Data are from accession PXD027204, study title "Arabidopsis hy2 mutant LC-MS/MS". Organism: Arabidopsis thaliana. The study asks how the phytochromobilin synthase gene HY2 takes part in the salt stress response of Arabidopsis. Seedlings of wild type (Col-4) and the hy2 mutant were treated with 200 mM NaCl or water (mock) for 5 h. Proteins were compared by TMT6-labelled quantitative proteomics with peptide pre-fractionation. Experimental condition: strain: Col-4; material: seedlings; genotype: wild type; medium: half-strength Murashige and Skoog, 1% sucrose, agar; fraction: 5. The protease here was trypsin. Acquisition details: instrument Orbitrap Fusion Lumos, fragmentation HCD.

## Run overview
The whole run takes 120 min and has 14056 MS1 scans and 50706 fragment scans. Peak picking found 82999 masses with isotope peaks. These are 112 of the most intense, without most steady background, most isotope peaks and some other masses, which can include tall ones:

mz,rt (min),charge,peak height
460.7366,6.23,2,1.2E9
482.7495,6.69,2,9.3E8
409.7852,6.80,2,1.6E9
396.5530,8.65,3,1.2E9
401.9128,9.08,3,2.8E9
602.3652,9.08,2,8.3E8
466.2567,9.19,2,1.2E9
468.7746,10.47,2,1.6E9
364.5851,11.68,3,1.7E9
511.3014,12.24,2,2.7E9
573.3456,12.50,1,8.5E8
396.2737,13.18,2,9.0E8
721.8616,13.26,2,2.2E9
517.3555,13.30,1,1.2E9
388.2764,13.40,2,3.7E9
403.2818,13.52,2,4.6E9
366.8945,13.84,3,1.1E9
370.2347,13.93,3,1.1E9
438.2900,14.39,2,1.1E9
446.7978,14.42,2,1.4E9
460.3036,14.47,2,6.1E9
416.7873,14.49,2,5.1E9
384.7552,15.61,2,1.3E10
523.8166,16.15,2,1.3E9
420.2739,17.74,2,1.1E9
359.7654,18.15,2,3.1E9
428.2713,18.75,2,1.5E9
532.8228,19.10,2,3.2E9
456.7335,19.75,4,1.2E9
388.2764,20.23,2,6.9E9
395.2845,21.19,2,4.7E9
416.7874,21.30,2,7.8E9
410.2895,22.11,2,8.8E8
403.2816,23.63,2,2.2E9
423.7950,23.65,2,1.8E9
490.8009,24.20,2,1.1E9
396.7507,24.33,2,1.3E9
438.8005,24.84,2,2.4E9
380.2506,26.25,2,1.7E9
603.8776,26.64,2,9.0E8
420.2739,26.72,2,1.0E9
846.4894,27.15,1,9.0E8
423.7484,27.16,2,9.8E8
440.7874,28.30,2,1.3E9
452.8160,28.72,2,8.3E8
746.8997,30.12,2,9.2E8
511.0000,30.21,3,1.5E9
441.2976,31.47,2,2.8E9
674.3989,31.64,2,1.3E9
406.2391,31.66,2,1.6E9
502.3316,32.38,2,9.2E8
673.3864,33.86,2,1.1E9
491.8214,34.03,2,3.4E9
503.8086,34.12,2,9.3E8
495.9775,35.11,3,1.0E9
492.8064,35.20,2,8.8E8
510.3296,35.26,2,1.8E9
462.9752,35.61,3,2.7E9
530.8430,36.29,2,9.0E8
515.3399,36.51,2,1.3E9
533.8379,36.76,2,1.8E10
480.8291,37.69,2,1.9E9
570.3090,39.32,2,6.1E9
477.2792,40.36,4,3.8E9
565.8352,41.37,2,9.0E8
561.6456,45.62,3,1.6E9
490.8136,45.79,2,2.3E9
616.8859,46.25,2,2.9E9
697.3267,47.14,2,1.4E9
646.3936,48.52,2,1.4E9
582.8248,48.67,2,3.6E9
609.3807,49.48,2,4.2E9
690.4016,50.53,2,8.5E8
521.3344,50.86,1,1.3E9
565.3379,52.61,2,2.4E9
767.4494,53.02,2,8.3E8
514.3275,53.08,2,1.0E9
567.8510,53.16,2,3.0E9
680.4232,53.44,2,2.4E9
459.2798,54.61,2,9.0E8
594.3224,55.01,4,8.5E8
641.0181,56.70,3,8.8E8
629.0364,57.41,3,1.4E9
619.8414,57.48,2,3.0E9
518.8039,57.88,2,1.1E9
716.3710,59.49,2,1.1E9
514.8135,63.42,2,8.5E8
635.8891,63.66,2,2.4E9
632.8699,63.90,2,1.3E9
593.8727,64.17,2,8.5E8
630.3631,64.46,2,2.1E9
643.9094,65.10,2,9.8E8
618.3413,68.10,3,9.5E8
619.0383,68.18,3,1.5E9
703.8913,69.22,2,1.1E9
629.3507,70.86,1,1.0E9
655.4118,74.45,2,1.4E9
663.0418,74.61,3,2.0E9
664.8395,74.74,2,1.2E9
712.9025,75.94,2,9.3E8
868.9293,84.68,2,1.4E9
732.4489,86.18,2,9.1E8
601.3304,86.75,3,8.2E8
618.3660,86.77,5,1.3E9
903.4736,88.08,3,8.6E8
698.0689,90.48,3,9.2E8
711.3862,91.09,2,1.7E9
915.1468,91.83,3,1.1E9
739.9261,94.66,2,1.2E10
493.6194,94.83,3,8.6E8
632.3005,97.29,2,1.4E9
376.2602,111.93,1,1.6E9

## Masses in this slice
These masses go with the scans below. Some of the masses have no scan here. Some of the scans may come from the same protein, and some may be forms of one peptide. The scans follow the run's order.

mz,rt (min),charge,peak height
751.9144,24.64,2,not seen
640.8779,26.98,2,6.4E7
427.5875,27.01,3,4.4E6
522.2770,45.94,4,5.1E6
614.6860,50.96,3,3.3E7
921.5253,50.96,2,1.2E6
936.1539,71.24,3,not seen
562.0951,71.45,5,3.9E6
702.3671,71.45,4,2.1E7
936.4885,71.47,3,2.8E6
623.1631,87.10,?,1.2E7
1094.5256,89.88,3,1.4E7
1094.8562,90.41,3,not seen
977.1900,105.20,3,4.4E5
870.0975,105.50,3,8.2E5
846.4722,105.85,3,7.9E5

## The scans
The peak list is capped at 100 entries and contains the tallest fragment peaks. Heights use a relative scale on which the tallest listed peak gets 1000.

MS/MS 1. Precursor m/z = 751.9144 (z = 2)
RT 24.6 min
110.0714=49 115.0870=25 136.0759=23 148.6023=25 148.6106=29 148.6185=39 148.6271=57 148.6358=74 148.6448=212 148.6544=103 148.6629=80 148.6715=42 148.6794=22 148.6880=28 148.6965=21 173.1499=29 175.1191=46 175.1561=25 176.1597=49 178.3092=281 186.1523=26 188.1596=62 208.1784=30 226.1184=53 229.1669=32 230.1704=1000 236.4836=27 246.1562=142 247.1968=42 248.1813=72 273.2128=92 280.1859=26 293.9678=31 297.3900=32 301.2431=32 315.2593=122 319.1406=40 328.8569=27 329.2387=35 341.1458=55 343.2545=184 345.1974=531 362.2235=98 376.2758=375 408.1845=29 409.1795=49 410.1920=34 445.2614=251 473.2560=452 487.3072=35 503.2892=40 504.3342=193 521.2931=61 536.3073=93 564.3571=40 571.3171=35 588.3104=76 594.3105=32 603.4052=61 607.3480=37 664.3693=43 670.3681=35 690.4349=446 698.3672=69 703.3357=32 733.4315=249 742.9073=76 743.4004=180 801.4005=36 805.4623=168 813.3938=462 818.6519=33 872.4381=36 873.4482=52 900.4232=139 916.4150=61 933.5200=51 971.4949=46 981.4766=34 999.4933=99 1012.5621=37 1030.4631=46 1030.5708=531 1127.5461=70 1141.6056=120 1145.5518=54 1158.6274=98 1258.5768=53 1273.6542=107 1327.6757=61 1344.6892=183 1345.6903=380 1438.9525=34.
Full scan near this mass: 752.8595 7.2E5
Fragment matches: 376.28 y1 +K[TMT6plex], 504.33 y2 +Q, 603.41 y3 +V, 690.43 y4 +S, 805.46 y5 +D, 933.52 y6 +Q, 1030.57 y7 +P, 1158.63 y8 +Q, 345.20 b1 +[TMT6plex]-D, 473.26 b2 +Q, 698.37 b4 +PQ, 813.39 b5 +D, 900.42 b6 +S, 999.49 b7 +V, 1127.55 b8 +Q, 487.31 y2-NH3, 1012.56 y7-H2O, 1141.61 y8-NH3, 981.48 b7-H2O, 445.26 a2, 670.37 a4, 971.49 a7, 742.91 p-H2O++, 743.40 p-NH3++, 226.12 internal QP, 341.15 internal PQD, 230.17 whole tag
First choice: [TMT6plex]-DQPQDSVQK[TMT6plex] (prob. 0.99)
Protein: Cytochrome b5 isoform A (CB5-A, Q9FDW8)

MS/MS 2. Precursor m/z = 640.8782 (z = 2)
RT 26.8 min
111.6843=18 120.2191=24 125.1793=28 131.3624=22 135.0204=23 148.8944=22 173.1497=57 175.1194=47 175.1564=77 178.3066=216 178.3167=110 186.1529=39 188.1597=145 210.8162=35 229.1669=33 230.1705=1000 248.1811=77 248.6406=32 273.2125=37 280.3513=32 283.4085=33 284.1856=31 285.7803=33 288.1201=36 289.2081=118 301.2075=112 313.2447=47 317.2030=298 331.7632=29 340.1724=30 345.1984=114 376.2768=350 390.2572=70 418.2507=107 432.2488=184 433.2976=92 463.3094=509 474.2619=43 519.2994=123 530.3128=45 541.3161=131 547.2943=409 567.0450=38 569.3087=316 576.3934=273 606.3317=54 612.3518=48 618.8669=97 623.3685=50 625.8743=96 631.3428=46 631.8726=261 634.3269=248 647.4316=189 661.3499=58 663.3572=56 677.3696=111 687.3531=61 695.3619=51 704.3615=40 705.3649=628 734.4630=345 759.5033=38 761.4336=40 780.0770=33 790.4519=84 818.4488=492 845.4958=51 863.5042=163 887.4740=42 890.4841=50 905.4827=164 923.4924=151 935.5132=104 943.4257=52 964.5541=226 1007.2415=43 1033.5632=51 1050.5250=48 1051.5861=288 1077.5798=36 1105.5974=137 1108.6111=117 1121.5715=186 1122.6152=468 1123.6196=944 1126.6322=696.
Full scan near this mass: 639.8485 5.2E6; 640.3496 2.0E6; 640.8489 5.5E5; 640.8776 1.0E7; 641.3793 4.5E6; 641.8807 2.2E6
Fragment matches: 376.28 y1 +K[TMT6plex], 463.31 y2 +S, 576.39 y3 +I, 647.43 y4 +A, 734.46 y5 +S, 863.50 y6 +E, 964.55 y7 +T, 317.20 b1 +[TMT6plex]-S, 418.25 b2 +T, 547.29 b3 +E, 634.33 b4 +S, 705.36 b5 +A, 818.45 b6 +I, 905.48 b7 +S, 845.50 y6-H2O, 687.35 b5-H2O, 887.47 b7-H2O, 289.21 a1, 390.26 a2, 519.30 a3, 606.33 a4, 677.37 a5, 790.45 a6, 631.87 p-H2O++, 288.12 internal ESA, 230.17 whole tag
First choice: [TMT6plex]-STESAISK[TMT6plex] (prob. 0.99)
Protein: At5g02050 (At5g02050, Q9LZM6)

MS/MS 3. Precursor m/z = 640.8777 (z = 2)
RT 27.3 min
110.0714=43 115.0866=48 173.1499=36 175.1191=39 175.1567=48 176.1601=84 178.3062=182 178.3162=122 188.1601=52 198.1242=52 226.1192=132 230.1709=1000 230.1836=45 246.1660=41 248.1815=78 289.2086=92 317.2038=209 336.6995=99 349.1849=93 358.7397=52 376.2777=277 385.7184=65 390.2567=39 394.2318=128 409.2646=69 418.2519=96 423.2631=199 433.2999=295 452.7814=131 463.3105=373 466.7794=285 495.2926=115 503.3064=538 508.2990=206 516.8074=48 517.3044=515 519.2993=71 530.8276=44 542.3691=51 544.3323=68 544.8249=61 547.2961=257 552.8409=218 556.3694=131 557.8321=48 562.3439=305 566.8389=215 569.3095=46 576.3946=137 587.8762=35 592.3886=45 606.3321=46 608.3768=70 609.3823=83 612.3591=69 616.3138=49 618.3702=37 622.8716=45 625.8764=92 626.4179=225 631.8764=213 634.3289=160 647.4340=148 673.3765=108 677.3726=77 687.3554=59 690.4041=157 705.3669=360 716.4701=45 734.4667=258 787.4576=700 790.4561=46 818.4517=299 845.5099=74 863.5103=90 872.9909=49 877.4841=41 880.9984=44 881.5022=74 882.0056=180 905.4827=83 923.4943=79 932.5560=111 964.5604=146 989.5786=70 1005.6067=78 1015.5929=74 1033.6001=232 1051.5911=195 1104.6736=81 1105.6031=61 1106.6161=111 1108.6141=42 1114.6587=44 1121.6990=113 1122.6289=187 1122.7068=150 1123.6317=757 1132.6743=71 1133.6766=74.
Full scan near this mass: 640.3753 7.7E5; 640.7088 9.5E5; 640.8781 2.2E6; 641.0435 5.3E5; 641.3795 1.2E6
Same precursor as scan 2. Shared peaks include scan 2's b7, y1, y2, y3, y4, y5, y6 and y7.
Fragment matches: 376.28 y1 +K[TMT6plex], 463.31 y2 +S, 576.39 y3 +I, 647.43 y4 +A, 734.47 y5 +S, 863.51 y6 +E, 964.56 y7 +T, 317.20 b1 +[TMT6plex]-S, 418.25 b2 +T, 547.30 b3 +E, 634.33 b4 +S, 705.37 b5 +A, 818.45 b6 +I, 905.48 b7 +S, 616.31 b4-H2O, 687.36 b5-H2O, 289.21 a1, 390.26 a2, 519.30 a3, 606.33 a4, 677.37 a5, 790.46 a6, 877.48 a7, 631.88 p-H2O++, 230.17 whole tag
First choice: [TMT6plex]-STESAISK[TMT6plex] (prob. 0.99)
Protein: At5g02050 (At5g02050, Q9LZM6)

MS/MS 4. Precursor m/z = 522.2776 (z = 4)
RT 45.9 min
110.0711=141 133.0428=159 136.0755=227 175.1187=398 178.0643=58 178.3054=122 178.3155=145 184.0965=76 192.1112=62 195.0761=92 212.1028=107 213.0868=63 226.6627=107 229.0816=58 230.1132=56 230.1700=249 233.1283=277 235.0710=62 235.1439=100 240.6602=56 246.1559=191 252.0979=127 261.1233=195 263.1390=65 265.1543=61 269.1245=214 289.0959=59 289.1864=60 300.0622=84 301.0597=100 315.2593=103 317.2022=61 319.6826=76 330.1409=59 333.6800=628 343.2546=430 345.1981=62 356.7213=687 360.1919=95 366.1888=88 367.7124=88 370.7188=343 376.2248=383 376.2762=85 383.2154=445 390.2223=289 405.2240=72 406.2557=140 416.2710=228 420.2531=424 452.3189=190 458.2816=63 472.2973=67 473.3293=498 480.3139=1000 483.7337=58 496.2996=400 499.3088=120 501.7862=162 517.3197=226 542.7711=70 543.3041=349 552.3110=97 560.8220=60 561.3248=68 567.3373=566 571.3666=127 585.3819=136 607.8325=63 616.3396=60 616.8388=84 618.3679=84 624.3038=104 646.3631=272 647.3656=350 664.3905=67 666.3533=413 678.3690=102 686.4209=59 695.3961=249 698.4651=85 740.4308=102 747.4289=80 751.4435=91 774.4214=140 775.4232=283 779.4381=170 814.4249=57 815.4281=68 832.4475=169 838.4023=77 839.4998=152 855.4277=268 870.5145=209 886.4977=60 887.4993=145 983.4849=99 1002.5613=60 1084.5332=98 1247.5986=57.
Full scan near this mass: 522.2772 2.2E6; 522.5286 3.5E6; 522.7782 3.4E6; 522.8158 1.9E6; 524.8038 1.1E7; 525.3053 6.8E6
Fragment matches: 175.12 y1 +R, 246.16 y2 +A, 383.22 y3 +H, 192.11 y3++, 496.30 y4 +I, 567.34 y5 +A, 695.40 y6 +Q, 855.43 y7 +C[Carbamidomethyl], 983.48 y8 +Q, 1084.53 y9 +T, 542.77 y9++, 1247.60 y10 +Y, 624.30 y10++, 343.25 b1 +[TMT6plex]-L, 480.31 b2 +H, 240.66 b2++, 289.19 b3++ +P, 740.43 b4 +Y, 370.72 b4++, 839.50 b5 +V, 420.25 b5++, 1002.56 b6 +Y, 501.79 b6++, 552.31 b7++ +T, 616.34 b8++ +Q, 366.19 y3-NH3, 678.37 y6-NH3, 838.40 y7-NH3, 483.73 y8-NH3++, 543.30 b7-H2O++, 315.26 a1, 452.32 a2, 212.10 internal TQ-H2O, 230.11 internal TQ, 233.13 internal PY-CO, 235.14 internal YV-CO, 261.12 internal PY, 263.14 internal YV, 289.10 internal QC[Carbamidomethyl], 360.19 internal PYV, 110.07 imm. H, 133.04 imm. C(cam), 136.08 imm. Y, 230.17 whole tag, 616.84 b8++ iso1
First choice: [TMT6plex]-LHPYVYTQC[Carbamidomethyl]QAIHAR (prob. 0.99)
Protein: Leucine aminopeptidase (LKHA4, Q9FY49)

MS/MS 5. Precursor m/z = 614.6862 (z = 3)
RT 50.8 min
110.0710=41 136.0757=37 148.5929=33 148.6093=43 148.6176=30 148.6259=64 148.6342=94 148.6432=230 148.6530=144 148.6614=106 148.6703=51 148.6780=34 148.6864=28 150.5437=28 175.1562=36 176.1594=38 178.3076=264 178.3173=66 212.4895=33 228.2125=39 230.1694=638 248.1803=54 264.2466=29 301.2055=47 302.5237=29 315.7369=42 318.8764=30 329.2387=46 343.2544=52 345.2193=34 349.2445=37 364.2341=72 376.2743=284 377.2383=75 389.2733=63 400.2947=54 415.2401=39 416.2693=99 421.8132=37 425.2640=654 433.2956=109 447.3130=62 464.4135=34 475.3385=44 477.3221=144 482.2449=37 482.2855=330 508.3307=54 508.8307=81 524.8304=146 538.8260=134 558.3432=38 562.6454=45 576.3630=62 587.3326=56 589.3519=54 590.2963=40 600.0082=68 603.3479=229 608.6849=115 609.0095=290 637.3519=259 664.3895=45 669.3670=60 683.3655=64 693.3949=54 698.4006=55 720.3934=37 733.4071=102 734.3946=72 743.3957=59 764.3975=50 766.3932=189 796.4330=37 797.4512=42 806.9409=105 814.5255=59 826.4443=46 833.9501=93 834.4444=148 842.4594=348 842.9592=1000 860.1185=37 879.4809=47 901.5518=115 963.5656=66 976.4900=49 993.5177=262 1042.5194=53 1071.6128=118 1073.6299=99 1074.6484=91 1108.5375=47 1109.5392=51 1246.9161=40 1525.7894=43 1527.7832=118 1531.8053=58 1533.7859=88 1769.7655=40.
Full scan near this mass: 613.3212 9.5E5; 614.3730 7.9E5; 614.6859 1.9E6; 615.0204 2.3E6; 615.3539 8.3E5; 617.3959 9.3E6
Fragment matches: 376.27 y1 +K[TMT6plex], 477.32 y2 +T, 637.35 y3 +C[Carbamidomethyl], 766.39 y4 +E, 879.48 y5 +L, 993.52 y6 +N, 1108.54 y7 +D, 733.41 y8++ +K[TMT6plex], 377.24 b1 +[TMT6plex]-F, 425.26 b3++ +K[TMT6plex]D, 963.57 b4 +N, 482.29 b4++, 538.83 b5++ +L, 603.35 b6++ +E, 683.37 b7++ +C[Carbamidomethyl], 976.49 y6-NH3, 349.24 a1, 608.68 p-H2O+++, 609.01 p-NH3+++, 587.33 internal K[TMT6plex]DN, 230.17 whole tag, 1109.54 y7 iso1
First choice: [TMT6plex]-FK[TMT6plex]DNLEC[Carbamidomethyl]TK[TMT6plex] (prob. 0.99)
Protein: Leucine aminopeptidase (LKHA4, Q9FY49)

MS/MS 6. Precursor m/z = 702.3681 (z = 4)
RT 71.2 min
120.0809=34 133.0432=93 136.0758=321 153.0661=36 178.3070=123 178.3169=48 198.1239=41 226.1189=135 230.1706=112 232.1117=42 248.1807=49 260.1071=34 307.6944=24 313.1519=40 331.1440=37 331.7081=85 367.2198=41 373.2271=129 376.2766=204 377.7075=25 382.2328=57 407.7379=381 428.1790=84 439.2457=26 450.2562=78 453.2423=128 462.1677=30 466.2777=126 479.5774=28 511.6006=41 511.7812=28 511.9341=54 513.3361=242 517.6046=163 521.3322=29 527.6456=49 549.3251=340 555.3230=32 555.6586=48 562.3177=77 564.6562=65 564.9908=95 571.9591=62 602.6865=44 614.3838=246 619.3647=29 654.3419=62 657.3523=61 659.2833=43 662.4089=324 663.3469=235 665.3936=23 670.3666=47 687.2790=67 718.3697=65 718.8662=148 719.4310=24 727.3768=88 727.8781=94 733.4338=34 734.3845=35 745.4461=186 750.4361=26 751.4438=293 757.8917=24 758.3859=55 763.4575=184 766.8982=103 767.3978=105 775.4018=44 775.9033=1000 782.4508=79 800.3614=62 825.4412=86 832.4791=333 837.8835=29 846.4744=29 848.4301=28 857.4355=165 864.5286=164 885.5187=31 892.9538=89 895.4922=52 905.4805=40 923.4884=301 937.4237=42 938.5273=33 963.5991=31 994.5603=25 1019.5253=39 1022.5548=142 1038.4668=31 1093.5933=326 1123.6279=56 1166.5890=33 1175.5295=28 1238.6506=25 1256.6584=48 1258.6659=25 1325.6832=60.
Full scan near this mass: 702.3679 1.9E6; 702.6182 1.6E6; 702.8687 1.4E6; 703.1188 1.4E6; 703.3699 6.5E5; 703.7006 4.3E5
Fragment matches: 376.28 y1 +K[TMT6plex], 513.34 y2 +H, 614.38 y3 +T, 307.69 y3++, 751.44 y4 +H, 864.53 y5 +I, 963.60 y6 +V, 1123.63 y7 +C[Carbamidomethyl], 562.32 y7++, 1238.65 y8 +D, 1325.68 y9 +S, 663.35 y9++, 727.38 y10++ +Q, 775.90 y11++ +P, 517.60 y11+++, 857.44 y12++ +Y, 571.96 y12+++, 892.95 y13++ +A, 450.26 b2 +[TMT6plex]-GY, 549.33 b3 +V, 662.41 b4 +L, 763.46 b5 +T, 923.49 b6 +C[Carbamidomethyl], 1022.55 b7 +V, 1093.59 b8 +A, 1256.66 b9 +Y, 733.43 y4-H2O, 367.22 y4-H2O++, 654.34 y9-H2O++, 718.37 y10-H2O++, 718.87 y10-NH3++, 766.90 y11-H2O++, 848.43 y12-H2O++, 745.45 b5-H2O, 905.48 b6-H2O, 521.33 a3, 895.49 a6, 994.56 a7, 198.12 internal PQ-CO, 226.12 internal PQ, 232.11 internal C[Carbamidomethyl]V-CO, 260.11 internal C[Carbamidomethyl]V, 313.15 internal PQS, 331.14 internal C[Carbamidomethyl]VA, 428.18 internal PQSD, 462.17 internal SDC[Carbamidomethyl]V, 687.28 internal PQSDC[Carbamidomethyl]V, 133.04 imm. C(cam), 136.08 imm. Y, 230.17 whole tag, 727.88 y10++ iso1, 767.40 y11-H2O++ iso1
First choice: [TMT6plex]-GYVLTC[Carbamidomethyl]VAYPQSDC[Carbamidomethyl]VIHTHK[TMT6plex] (prob. 0.99)
Protein: Ferredoxin-3, chloroplastic (FD3, Q9ZQG8)

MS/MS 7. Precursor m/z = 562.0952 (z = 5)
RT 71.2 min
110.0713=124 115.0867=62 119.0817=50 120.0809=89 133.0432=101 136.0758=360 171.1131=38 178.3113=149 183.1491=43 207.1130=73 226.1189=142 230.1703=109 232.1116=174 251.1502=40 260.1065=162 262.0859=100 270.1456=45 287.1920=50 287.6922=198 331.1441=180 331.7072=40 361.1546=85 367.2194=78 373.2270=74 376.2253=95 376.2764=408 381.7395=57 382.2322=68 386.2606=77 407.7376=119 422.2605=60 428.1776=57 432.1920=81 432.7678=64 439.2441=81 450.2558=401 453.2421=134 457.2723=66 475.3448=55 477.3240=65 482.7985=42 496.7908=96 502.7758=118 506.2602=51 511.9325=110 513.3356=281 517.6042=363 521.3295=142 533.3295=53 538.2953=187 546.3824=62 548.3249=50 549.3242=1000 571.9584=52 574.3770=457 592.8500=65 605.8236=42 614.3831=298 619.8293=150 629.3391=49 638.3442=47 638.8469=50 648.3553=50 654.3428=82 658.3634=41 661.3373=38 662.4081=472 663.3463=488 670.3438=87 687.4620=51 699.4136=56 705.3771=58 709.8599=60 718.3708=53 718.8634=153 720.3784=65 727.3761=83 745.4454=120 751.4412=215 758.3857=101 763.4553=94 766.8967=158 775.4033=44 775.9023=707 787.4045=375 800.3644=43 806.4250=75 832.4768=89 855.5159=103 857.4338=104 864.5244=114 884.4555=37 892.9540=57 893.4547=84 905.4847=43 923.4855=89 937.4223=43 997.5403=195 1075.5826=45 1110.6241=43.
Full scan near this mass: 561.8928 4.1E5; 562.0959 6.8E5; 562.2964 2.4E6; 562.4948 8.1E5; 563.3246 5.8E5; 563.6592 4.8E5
The same neutral mass as scan 6, at another charge and at about the same time. Shared peaks include that scan's y5, y9++, y10++, y11++, y11+++, y12++, y12+++ and y13++.
Fragment matches: 376.28 y1 +K[TMT6plex], 513.34 y2 +H, 614.38 y3 +T, 751.44 y4 +H, 376.23 y4++, 251.15 y4+++, 864.52 y5 +I, 432.77 y5++, 619.83 y8++ +DC[Carbamidomethyl]V, 663.35 y9++ +S, 727.38 y10++ +Q, 775.90 y11++ +P, 517.60 y11+++, 857.43 y12++ +Y, 571.96 y12+++, 892.95 y13++ +A, 287.19 b1 +[TMT6plex]-G, 450.26 b2 +Y, 549.32 b3 +V, 662.41 b4 +L, 763.46 b5 +T, 923.49 b6 +C[Carbamidomethyl], 367.22 y4-H2O++, 654.34 y9-H2O++, 718.37 y10-H2O++, 718.86 y10-NH3++, 766.90 y11-H2O++, 745.45 b5-H2O, 905.48 b6-H2O, 1075.58 b8-H2O, 422.26 a2, 521.33 a3, 171.11 internal VA, 226.12 internal PQ, 232.11 internal C[Carbamidomethyl]V-CO, 260.11 internal C[Carbamidomethyl]V, 262.09 internal TC[Carbamidomethyl], 331.14 internal C[Carbamidomethyl]VA, 361.15 internal TC[Carbamidomethyl]V, 428.18 internal PQSD, 432.19 internal TC[Carbamidomethyl]VA, 110.07 imm. H, 133.04 imm. C(cam), 136.08 imm. Y, 230.17 whole tag, 893.45 y13++ iso1
First choice: [TMT6plex]-GYVLTC[Carbamidomethyl]VAYPQSDC[Carbamidomethyl]VIHTHK[TMT6plex] (prob. 0.99)
Protein: Ferredoxin-3, chloroplastic (FD3, Q9ZQG8)
Probably mixed in: [TMT6plex]-EELGEPIIPTK[TMT6plex], charge 3, m/z 562.00; its peaks: 477.32 y2, 574.38 y3, 658.36 b4, 687.46 y4, 787.40 b5, 884.46 b6, 997.54 b7, 1110.62 b8

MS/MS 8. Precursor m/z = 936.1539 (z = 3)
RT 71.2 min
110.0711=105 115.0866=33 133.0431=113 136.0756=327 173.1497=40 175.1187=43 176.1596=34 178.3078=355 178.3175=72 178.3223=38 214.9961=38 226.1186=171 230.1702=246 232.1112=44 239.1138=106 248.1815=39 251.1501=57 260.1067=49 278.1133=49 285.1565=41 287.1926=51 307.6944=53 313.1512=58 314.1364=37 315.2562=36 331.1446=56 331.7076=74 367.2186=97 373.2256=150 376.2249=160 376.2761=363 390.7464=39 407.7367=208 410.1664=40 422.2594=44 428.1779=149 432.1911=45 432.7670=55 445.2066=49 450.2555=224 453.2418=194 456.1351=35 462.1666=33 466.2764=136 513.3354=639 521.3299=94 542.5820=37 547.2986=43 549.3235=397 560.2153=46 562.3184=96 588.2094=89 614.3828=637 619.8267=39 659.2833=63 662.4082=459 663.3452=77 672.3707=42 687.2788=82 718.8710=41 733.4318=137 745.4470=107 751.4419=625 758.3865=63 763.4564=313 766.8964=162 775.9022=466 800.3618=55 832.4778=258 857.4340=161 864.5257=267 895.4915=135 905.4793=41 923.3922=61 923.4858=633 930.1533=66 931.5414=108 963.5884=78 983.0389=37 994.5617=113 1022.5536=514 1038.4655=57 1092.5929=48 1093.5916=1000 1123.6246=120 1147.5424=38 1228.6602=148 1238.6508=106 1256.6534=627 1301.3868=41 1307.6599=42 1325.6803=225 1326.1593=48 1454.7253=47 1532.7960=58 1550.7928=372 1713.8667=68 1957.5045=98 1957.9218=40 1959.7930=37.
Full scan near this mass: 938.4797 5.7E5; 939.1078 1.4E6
The same neutral mass as scan 7, at another charge and at about the same time. Shared peaks include that scan's y4, y4++, y5, y5++, y8++, y9++, y11++ and y12++.
Fragment matches: 376.28 y1 +K[TMT6plex], 513.34 y2 +H, 614.38 y3 +T, 307.69 y3++, 751.44 y4 +H, 376.22 y4++, 864.53 y5 +I, 432.77 y5++, 963.59 y6 +V, 1123.62 y7 +C[Carbamidomethyl], 562.32 y7++, 1238.65 y8 +D, 619.83 y8++, 1325.68 y9 +S, 663.35 y9++, 1550.79 y11 +PQ, 775.90 y11++, 1713.87 y12 +Y, 857.43 y12++, 287.19 b1 +[TMT6plex]-G, 450.26 b2 +Y, 549.32 b3 +V, 662.41 b4 +L, 763.46 b5 +T, 923.49 b6 +C[Carbamidomethyl], 1022.55 b7 +V, 1093.59 b8 +A, 1256.65 b9 +Y, 733.43 y4-H2O, 367.22 y4-H2O++, 1532.80 y11-H2O, 766.90 y11-H2O++, 745.45 b5-H2O, 905.48 b6-H2O, 422.26 a2, 521.33 a3, 895.49 a6, 994.56 a7, 1228.66 a9, 930.15 p-H2O+++, 226.12 internal PQ, 232.11 internal C[Carbamidomethyl]V-CO, 239.11 internal HT, 251.15 internal IH, 260.11 internal C[Carbamidomethyl]V, 313.15 internal PQS, 331.14 internal C[Carbamidomethyl]VA, 428.18 internal PQSD, 432.19 internal TC[Carbamidomethyl]VA, 462.17 internal SDC[Carbamidomethyl]V, 588.21 internal PQSDC[Carbamidomethyl], 687.28 internal PQSDC[Carbamidomethyl]V, 110.07 imm. H, 133.04 imm. C(cam), 136.08 imm. Y, 230.17 whole tag
First choice: [TMT6plex]-GYVLTC[Carbamidomethyl]VAYPQSDC[Carbamidomethyl]VIHTHK[TMT6plex] (prob. 0.99)
Protein: Ferredoxin-3, chloroplastic (FD3, Q9ZQG8)

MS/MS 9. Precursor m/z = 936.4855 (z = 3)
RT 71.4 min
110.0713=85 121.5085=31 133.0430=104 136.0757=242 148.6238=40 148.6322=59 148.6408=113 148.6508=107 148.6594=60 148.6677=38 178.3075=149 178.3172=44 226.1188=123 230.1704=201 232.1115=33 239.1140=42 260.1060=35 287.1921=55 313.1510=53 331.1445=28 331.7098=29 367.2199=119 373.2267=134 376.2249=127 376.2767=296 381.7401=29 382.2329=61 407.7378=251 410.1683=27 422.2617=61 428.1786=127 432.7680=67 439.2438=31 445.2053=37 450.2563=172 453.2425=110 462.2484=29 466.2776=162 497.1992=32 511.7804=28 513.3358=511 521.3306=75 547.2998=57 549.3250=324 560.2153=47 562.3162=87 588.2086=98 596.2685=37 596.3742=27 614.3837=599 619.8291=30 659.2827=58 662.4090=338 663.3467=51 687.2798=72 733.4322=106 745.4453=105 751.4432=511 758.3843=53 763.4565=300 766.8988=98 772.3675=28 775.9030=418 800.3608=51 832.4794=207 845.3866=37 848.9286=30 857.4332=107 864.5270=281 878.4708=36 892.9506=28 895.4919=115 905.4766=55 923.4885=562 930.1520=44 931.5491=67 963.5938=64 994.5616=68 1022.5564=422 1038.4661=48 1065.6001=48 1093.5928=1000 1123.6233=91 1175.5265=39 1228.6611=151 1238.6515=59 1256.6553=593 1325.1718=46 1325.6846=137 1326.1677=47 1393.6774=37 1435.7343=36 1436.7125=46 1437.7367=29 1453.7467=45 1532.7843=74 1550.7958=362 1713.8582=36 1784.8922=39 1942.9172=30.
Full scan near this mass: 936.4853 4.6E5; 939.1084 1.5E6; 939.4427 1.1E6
Fragment matches: 376.28 y1 +K[TMT6plex], 513.34 y2 +H, 614.38 y3 +T, 751.44 y4 +H, 376.22 y4++, 864.53 y5 +I, 432.77 y5++, 963.59 y6 +V, 1123.62 y7 +C[Carbamidomethyl], 562.32 y7++, 1238.65 y8 +D, 619.83 y8++, 1325.68 y9 +S, 663.35 y9++, 1453.75 y10 +Q, 1550.80 y11 +P, 775.90 y11++, 1713.86 y12 +Y, 857.43 y12++, 1784.89 y13 +A, 892.95 y13++, 287.19 b1 +[TMT6plex]-G, 450.26 b2 +Y, 549.33 b3 +V, 662.41 b4 +L, 763.46 b5 +T, 923.49 b6 +C[Carbamidomethyl], 1022.56 b7 +V, 1093.59 b8 +A, 1256.66 b9 +Y, 1942.92 b15, 596.37 y3-H2O, 733.43 y4-H2O, 367.22 y4-H2O++, 1435.73 y10-H2O, 1436.71 y10-NH3, 1532.78 y11-H2O, 766.90 y11-H2O++, 848.93 y12-NH3++, 745.45 b5-H2O, 905.48 b6-H2O, 422.26 a2, 521.33 a3, 895.49 a6, 994.56 a7, 1065.60 a8, 1228.66 a9, 930.15 p-H2O+++, 226.12 internal PQ, 232.11 internal C[Carbamidomethyl]V-CO, 239.11 internal HT, 260.11 internal C[Carbamidomethyl]V, 313.15 internal PQS, 331.14 internal C[Carbamidomethyl]VA, 428.18 internal PQSD, 588.21 internal PQSDC[Carbamidomethyl], 687.28 internal PQSDC[Carbamidomethyl]V, 110.07 imm. H, 133.04 imm. C(cam), 136.08 imm. Y, 230.17 whole tag
First choice: [TMT6plex]-GYVLTC[Carbamidomethyl]VAYPQSDC[Carbamidomethyl]VIHTHK[TMT6plex] with an M+1 precursor (prob. 0.99)
Protein: Ferredoxin-3, chloroplastic (FD3, Q9ZQG8)

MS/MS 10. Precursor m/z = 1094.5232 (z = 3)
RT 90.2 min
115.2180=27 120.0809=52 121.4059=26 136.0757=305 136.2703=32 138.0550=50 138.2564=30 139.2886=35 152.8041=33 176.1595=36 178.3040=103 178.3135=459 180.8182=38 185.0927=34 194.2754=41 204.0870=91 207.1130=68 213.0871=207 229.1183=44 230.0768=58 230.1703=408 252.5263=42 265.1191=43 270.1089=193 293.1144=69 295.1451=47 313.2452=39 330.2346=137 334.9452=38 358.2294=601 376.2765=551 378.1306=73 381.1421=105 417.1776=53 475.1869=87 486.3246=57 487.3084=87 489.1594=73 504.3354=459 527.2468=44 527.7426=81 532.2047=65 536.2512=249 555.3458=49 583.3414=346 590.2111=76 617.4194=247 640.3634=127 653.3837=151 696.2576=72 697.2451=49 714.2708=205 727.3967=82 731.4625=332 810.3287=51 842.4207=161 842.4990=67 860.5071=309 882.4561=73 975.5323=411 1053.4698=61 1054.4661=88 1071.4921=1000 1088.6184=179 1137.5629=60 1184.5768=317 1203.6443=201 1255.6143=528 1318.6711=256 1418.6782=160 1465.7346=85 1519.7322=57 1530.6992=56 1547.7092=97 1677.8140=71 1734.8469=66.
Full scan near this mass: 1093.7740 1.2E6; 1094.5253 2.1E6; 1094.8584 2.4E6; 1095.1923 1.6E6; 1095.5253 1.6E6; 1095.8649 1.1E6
Fragment matches: 376.28 y1 +K[TMT6plex], 504.34 y2 +Q, 617.42 y3 +L, 731.46 y4 +N, 860.51 y5 +E, 975.53 y6 +D, 1088.62 y7 +L, 1203.64 y8 +D, 1318.67 y9 +D, 1465.73 y10 +F, 1677.81 y12 +PD, 1734.85 y13 +G, 358.23 b1 +[TMT6plex]-Q, 583.34 b3 +PQ, 640.36 b4 +G, 727.40 b5 +S, 842.42 b6 +D, 1071.49 b8 +ND, 1184.58 b9 +L, 1255.61 b10 +A, 1418.68 b11 +Y, 1547.71 b12 +E, 486.32 y2-H2O, 487.31 y2-NH3, 842.50 y5-H2O, 1054.47 b8-NH3, 1530.70 b12-NH3, 330.23 a1, 555.35 a3, 1519.73 a12, 185.09 internal PD-CO, 213.09 internal PD, 229.12 internal DL, 230.08 internal DN, 265.12 internal YE-CO, 270.11 internal GPD, 293.11 internal YE, 378.13 internal DFD, 417.18 internal GPDF, 475.19 internal PDFD, 590.21 internal PDFDD, 120.08 imm. F, 136.08 imm. Y, 230.17 whole tag
First choice: [TMT6plex]-QPQGSDNDLAYEGPDFDDLDENLQK[TMT6plex] (prob. 0.99)
Protein: At5g02050 (At5g02050, Q9LZM6)

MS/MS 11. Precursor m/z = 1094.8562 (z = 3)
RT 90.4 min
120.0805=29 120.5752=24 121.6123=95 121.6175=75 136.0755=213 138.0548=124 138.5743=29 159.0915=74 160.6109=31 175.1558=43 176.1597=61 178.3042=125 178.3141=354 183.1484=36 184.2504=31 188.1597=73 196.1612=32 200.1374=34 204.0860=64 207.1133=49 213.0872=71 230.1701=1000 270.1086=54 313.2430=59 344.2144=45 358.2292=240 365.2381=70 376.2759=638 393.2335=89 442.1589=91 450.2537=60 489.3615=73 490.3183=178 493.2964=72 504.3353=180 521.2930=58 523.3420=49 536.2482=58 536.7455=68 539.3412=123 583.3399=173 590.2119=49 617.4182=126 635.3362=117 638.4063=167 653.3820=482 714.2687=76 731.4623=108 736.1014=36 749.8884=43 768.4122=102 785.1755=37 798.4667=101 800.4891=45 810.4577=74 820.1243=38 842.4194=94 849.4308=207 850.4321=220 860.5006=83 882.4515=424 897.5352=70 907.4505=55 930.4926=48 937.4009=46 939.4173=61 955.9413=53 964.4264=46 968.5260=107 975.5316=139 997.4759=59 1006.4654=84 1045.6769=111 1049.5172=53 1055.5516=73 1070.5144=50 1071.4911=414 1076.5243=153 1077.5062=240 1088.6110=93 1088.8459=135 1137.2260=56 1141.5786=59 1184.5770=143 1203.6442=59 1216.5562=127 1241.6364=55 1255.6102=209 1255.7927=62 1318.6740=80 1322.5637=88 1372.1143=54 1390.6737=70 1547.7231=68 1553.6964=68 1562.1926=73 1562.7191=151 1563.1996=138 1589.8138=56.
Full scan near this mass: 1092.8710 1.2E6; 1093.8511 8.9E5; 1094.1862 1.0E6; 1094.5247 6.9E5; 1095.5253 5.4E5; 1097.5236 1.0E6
Fragment matches: 376.28 y1 +K[TMT6plex], 504.34 y2 +Q, 617.42 y3 +L, 731.46 y4 +N, 860.50 y5 +E, 975.53 y6 +D, 1088.61 y7 +L, 1203.64 y8 +D, 1318.67 y9 +D, 358.23 b1 +[TMT6plex]-Q, 583.34 b3 +PQ, 842.42 b6 +GSD, 1071.49 b8 +ND, 1184.58 b9 +L, 1255.61 b10 +A, 1547.72 b12 +YE, 1088.85 p-NH3+++, 270.11 internal GPD, 590.21 internal PDFDD, 120.08 imm. F, 136.08 imm. Y, 230.17 whole tag
First choice: [TMT6plex]-QPQGSDNDLAYEGPDFDDLDENLQK[TMT6plex] with an M+1 precursor (prob. 0.99)
Protein: At5g02050 (At5g02050, Q9LZM6)

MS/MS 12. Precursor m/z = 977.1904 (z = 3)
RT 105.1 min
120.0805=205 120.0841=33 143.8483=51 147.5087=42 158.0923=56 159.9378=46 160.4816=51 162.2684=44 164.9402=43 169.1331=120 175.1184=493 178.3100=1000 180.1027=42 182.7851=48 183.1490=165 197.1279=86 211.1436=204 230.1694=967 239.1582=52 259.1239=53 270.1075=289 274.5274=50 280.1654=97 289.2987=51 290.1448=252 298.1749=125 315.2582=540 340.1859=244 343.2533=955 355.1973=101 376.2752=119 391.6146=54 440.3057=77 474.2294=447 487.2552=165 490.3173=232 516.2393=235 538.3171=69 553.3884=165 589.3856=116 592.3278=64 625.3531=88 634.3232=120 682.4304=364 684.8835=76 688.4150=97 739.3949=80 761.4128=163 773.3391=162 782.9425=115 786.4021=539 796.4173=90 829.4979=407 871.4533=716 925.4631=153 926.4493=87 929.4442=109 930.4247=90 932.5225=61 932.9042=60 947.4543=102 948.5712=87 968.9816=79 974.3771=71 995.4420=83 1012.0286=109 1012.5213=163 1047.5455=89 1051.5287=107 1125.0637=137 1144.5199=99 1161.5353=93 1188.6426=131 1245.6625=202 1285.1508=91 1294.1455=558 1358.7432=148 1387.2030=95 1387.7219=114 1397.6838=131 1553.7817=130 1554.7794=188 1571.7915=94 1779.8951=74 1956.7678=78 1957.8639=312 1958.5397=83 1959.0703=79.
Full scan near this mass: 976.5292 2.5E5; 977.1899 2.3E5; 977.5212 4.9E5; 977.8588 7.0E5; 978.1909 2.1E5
Fragment matches: 175.12 y1 +R, 290.14 y2 +D, 516.24 y4 +PE, 947.45 y8, 474.23 y8++, 1161.54 y10 +VD, 1571.79 y14, 786.40 y14++, 871.45 y16++ +GI, 1294.15 y23++, 343.25 b1 +[TMT6plex]-L, 440.31 b2 +P, 553.39 b3 +I, 682.43 b4 +E, 829.50 b5 +F, 1188.64 b8 +FPD, 1245.66 b9 +G, 1358.74 b10 +I, 158.09 y1-NH3, 929.44 y8-H2O, 930.42 y8-NH3, 1144.52 y10-NH3, 1553.78 y14-H2O, 1554.78 y14-NH3, 968.98 y18-NH3++, 1285.15 y23-H2O++, 315.26 a1, 169.13 internal PV-CO, 183.15 internal PI-CO, 197.13 internal PV, 211.14 internal PI, 270.11 internal PDG, 280.17 internal PVT-H2O, 298.17 internal PVT, 340.19 internal PIE, 487.26 internal PIEF, 625.35 internal PVTIVD, 634.32 internal PIEFF, 120.08 imm. F, 230.17 whole tag
First choice: [TMT6plex]-LPIEFFPDGIPVTIVDTSSRPEDR (prob. 0.99)
Protein: Mitochondrial Rho GTPase 1 (MIRO1, Q8RXF8)

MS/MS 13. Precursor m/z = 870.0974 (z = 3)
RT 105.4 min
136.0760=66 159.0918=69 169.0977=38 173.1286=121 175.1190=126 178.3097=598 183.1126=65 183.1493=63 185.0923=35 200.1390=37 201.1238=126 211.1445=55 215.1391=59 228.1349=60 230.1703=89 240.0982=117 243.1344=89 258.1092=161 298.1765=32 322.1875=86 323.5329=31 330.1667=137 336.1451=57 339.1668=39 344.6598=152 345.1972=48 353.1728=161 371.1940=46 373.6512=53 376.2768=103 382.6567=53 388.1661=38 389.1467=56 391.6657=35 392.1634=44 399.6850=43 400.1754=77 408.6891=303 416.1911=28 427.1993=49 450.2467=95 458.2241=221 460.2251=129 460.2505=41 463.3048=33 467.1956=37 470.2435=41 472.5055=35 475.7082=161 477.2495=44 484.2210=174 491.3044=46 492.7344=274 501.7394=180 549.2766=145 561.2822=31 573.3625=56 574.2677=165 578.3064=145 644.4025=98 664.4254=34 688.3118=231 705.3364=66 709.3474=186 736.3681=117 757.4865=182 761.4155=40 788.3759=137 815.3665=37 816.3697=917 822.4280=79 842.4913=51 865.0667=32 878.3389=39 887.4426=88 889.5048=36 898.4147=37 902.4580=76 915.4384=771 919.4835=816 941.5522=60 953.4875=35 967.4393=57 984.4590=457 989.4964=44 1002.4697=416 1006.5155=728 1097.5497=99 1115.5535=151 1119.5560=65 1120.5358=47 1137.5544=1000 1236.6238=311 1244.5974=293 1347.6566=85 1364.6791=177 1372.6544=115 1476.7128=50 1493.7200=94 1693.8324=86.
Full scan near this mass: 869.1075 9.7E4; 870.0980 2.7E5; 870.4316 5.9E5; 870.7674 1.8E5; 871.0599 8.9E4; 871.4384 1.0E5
Fragment matches: 175.12 y1 +R, 322.19 y2 +F, 450.25 y3 +Q, 578.31 y4 +Q, 709.35 y5 +M, 822.43 y6 +I, 919.48 y7 +P, 1006.52 y8 +S, 1137.55 y9 +M, 1236.62 y10 +V, 1364.68 y11 +Q, 1493.72 y12 +E, 1693.83 y14 +SL, 345.20 b1 +[TMT6plex]-D, 460.23 b2 +D, 574.27 b3 +N, 688.31 b4 +N, 816.37 b5 +Q, 915.44 b6 +V, 1002.47 b7 +S, 1115.55 b8 +L, 1244.60 b9 +E, 1372.65 b10 +Q, 561.28 y4-NH3, 902.46 y7-NH3, 989.50 y8-NH3, 1120.54 y9-NH3, 1347.66 y11-NH3, 898.41 b6-NH3, 984.46 b7-H2O, 1097.55 b8-H2O, 788.38 a5, 887.44 a6, 173.13 internal SL-CO, 183.11 internal SL-H2O, 183.15 internal PI-CO, 185.09 internal SP, 200.14 internal QV-CO, 201.12 internal SL, 211.14 internal PI, 215.14 internal LE-CO, 228.13 internal QV, 240.10 internal EQ-H2O, 243.13 internal LE, 258.11 internal EQ, 298.18 internal SPI, 330.17 internal SLE, 371.19 internal LEQ, 388.17 internal MQQ, 458.22 internal SLEQ, 470.24 internal PIMQ, 230.17 whole tag
First choice: [TMT6plex]-DDNNQVSLEQVMSPIMQQFR (prob. 0.99)
Protein: Mitochondrial Rho GTPase 1 (MIRO1, Q8RXF8)

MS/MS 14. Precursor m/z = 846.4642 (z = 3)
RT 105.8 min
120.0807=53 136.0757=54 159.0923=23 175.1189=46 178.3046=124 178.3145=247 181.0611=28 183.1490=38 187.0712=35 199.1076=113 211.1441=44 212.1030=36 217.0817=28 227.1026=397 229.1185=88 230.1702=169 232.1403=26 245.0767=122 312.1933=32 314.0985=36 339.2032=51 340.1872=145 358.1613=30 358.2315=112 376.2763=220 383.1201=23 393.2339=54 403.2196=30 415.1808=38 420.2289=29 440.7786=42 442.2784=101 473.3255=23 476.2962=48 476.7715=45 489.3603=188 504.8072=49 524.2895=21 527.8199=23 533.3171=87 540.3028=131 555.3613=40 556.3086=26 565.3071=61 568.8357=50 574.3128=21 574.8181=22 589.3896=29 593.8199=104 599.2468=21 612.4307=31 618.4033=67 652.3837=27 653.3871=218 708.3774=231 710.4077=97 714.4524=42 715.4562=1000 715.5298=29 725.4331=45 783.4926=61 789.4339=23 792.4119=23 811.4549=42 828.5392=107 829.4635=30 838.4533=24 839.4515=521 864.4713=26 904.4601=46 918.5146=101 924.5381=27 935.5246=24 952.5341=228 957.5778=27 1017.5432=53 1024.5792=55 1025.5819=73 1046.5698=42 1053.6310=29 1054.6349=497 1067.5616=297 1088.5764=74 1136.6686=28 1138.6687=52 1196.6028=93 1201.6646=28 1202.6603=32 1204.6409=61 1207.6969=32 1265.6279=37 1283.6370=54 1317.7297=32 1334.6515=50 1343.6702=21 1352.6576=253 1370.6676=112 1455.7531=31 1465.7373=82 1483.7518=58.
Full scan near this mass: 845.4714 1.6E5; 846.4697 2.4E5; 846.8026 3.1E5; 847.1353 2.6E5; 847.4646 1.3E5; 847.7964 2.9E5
Fragment matches: 376.28 y1 +K[TMT6plex], 489.36 y2 +L, 618.40 y3 +E, 715.46 y4 +P, 358.23 y4++, 828.54 y5 +I, 957.58 y6 +E, 1054.63 y7 +P, 527.82 y7++, 393.23 b1 +[TMT6plex]-Y, 540.30 b2 +F, 653.39 b3 +I, 710.41 b4 +G, 839.45 b5 +E, 952.53 b6 +L, 1067.56 b7 +D, 1196.60 b8 +E, 1283.64 b9 +S, 1370.67 b10 +S, 1483.75 b11 +L, 1265.63 b9-H2O, 1352.66 b10-H2O, 1465.74 b11-H2O, 811.45 a5, 924.54 a6, 1455.75 a11, 183.15 internal LP-CO, 187.07 internal GE, 199.11 internal PE-CO, 211.14 internal LP, 217.08 internal ES, 227.10 internal PE, 229.12 internal LD, 245.08 internal DE, 340.19 internal LPE, 358.16 internal ELD, 415.18 internal GELD, 120.08 imm. F, 136.08 imm. Y, 230.17 whole tag
First choice: [TMT6plex]-YFIGELDESSLPEIPELK[TMT6plex] (prob. 0.99)
Protein: Cytochrome b5 isoform A (CB5-A, Q9FDW8)

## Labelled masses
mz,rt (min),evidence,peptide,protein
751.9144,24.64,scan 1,[TMT6plex]-DQPQDSVQK[TMT6plex],CB5-A
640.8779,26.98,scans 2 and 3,[TMT6plex]-STESAISK[TMT6plex],At5g02050 (Q9LZM6)
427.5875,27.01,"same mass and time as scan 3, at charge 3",[TMT6plex]-STESAISK[TMT6plex],At5g02050 (Q9LZM6)
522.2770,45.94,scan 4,[TMT6plex]-LHPYVYTQC[Carbamidomethyl]QAIHAR,LKHA4
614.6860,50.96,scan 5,[TMT6plex]-FK[TMT6plex]DNLEC[Carbamidomethyl]TK[TMT6plex],LKHA4
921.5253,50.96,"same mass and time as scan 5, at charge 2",[TMT6plex]-FK[TMT6plex]DNLEC[Carbamidomethyl]TK[TMT6plex],LKHA4
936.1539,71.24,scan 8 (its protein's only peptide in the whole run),[TMT6plex]-GYVLTC[Carbamidomethyl]VAYPQSDC[Carbamidomethyl]VIHTHK[TMT6plex],FD3 (rests on one peptide)
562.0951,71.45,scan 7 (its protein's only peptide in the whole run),[TMT6plex]-GYVLTC[Carbamidomethyl]VAYPQSDC[Carbamidomethyl]VIHTHK[TMT6plex],FD3 (rests on one peptide)
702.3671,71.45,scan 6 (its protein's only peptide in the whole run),[TMT6plex]-GYVLTC[Carbamidomethyl]VAYPQSDC[Carbamidomethyl]VIHTHK[TMT6plex],FD3 (rests on one peptide)
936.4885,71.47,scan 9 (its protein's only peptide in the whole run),[TMT6plex]-GYVLTC[Carbamidomethyl]VAYPQSDC[Carbamidomethyl]VIHTHK[TMT6plex] with an M+1 precursor,FD3 (rests on one peptide)
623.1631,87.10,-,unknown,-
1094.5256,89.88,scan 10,[TMT6plex]-QPQGSDNDLAYEGPDFDDLDENLQK[TMT6plex],At5g02050 (Q9LZM6)
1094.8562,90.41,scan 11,[TMT6plex]-QPQGSDNDLAYEGPDFDDLDENLQK[TMT6plex] with an M+1 precursor,At5g02050 (Q9LZM6)
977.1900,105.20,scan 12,[TMT6plex]-LPIEFFPDGIPVTIVDTSSRPEDR,MIRO1
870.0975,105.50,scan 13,[TMT6plex]-DDNNQVSLEQVMSPIMQQFR,MIRO1
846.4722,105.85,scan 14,[TMT6plex]-YFIGELDESSLPEIPELK[TMT6plex],CB5-A

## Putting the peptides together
- Scans 1 and 14: 2 peptides of Cytochrome b5 isoform A (CB5-A, Q9FDW8). These scans cover residues 75-92 and 97-105 of its 135 residues.
- Scans 2, 3, 10 and 11: 2 peptides of At5g02050 (At5g02050, Q9LZM6). These scans cover residues 59-66 and 199-223 of its 267 residues.
- Scans 4 and 5: 2 peptides of Leucine aminopeptidase (LKHA4, Q9FY49). These scans cover residues 121-135 and 370-378 of its 616 residues.
- Scans 12 and 13: 2 peptides of Mitochondrial Rho GTPase 1 (MIRO1, Q8RXF8). These scans cover residues 55-78 and 134-153 of its 648 residues.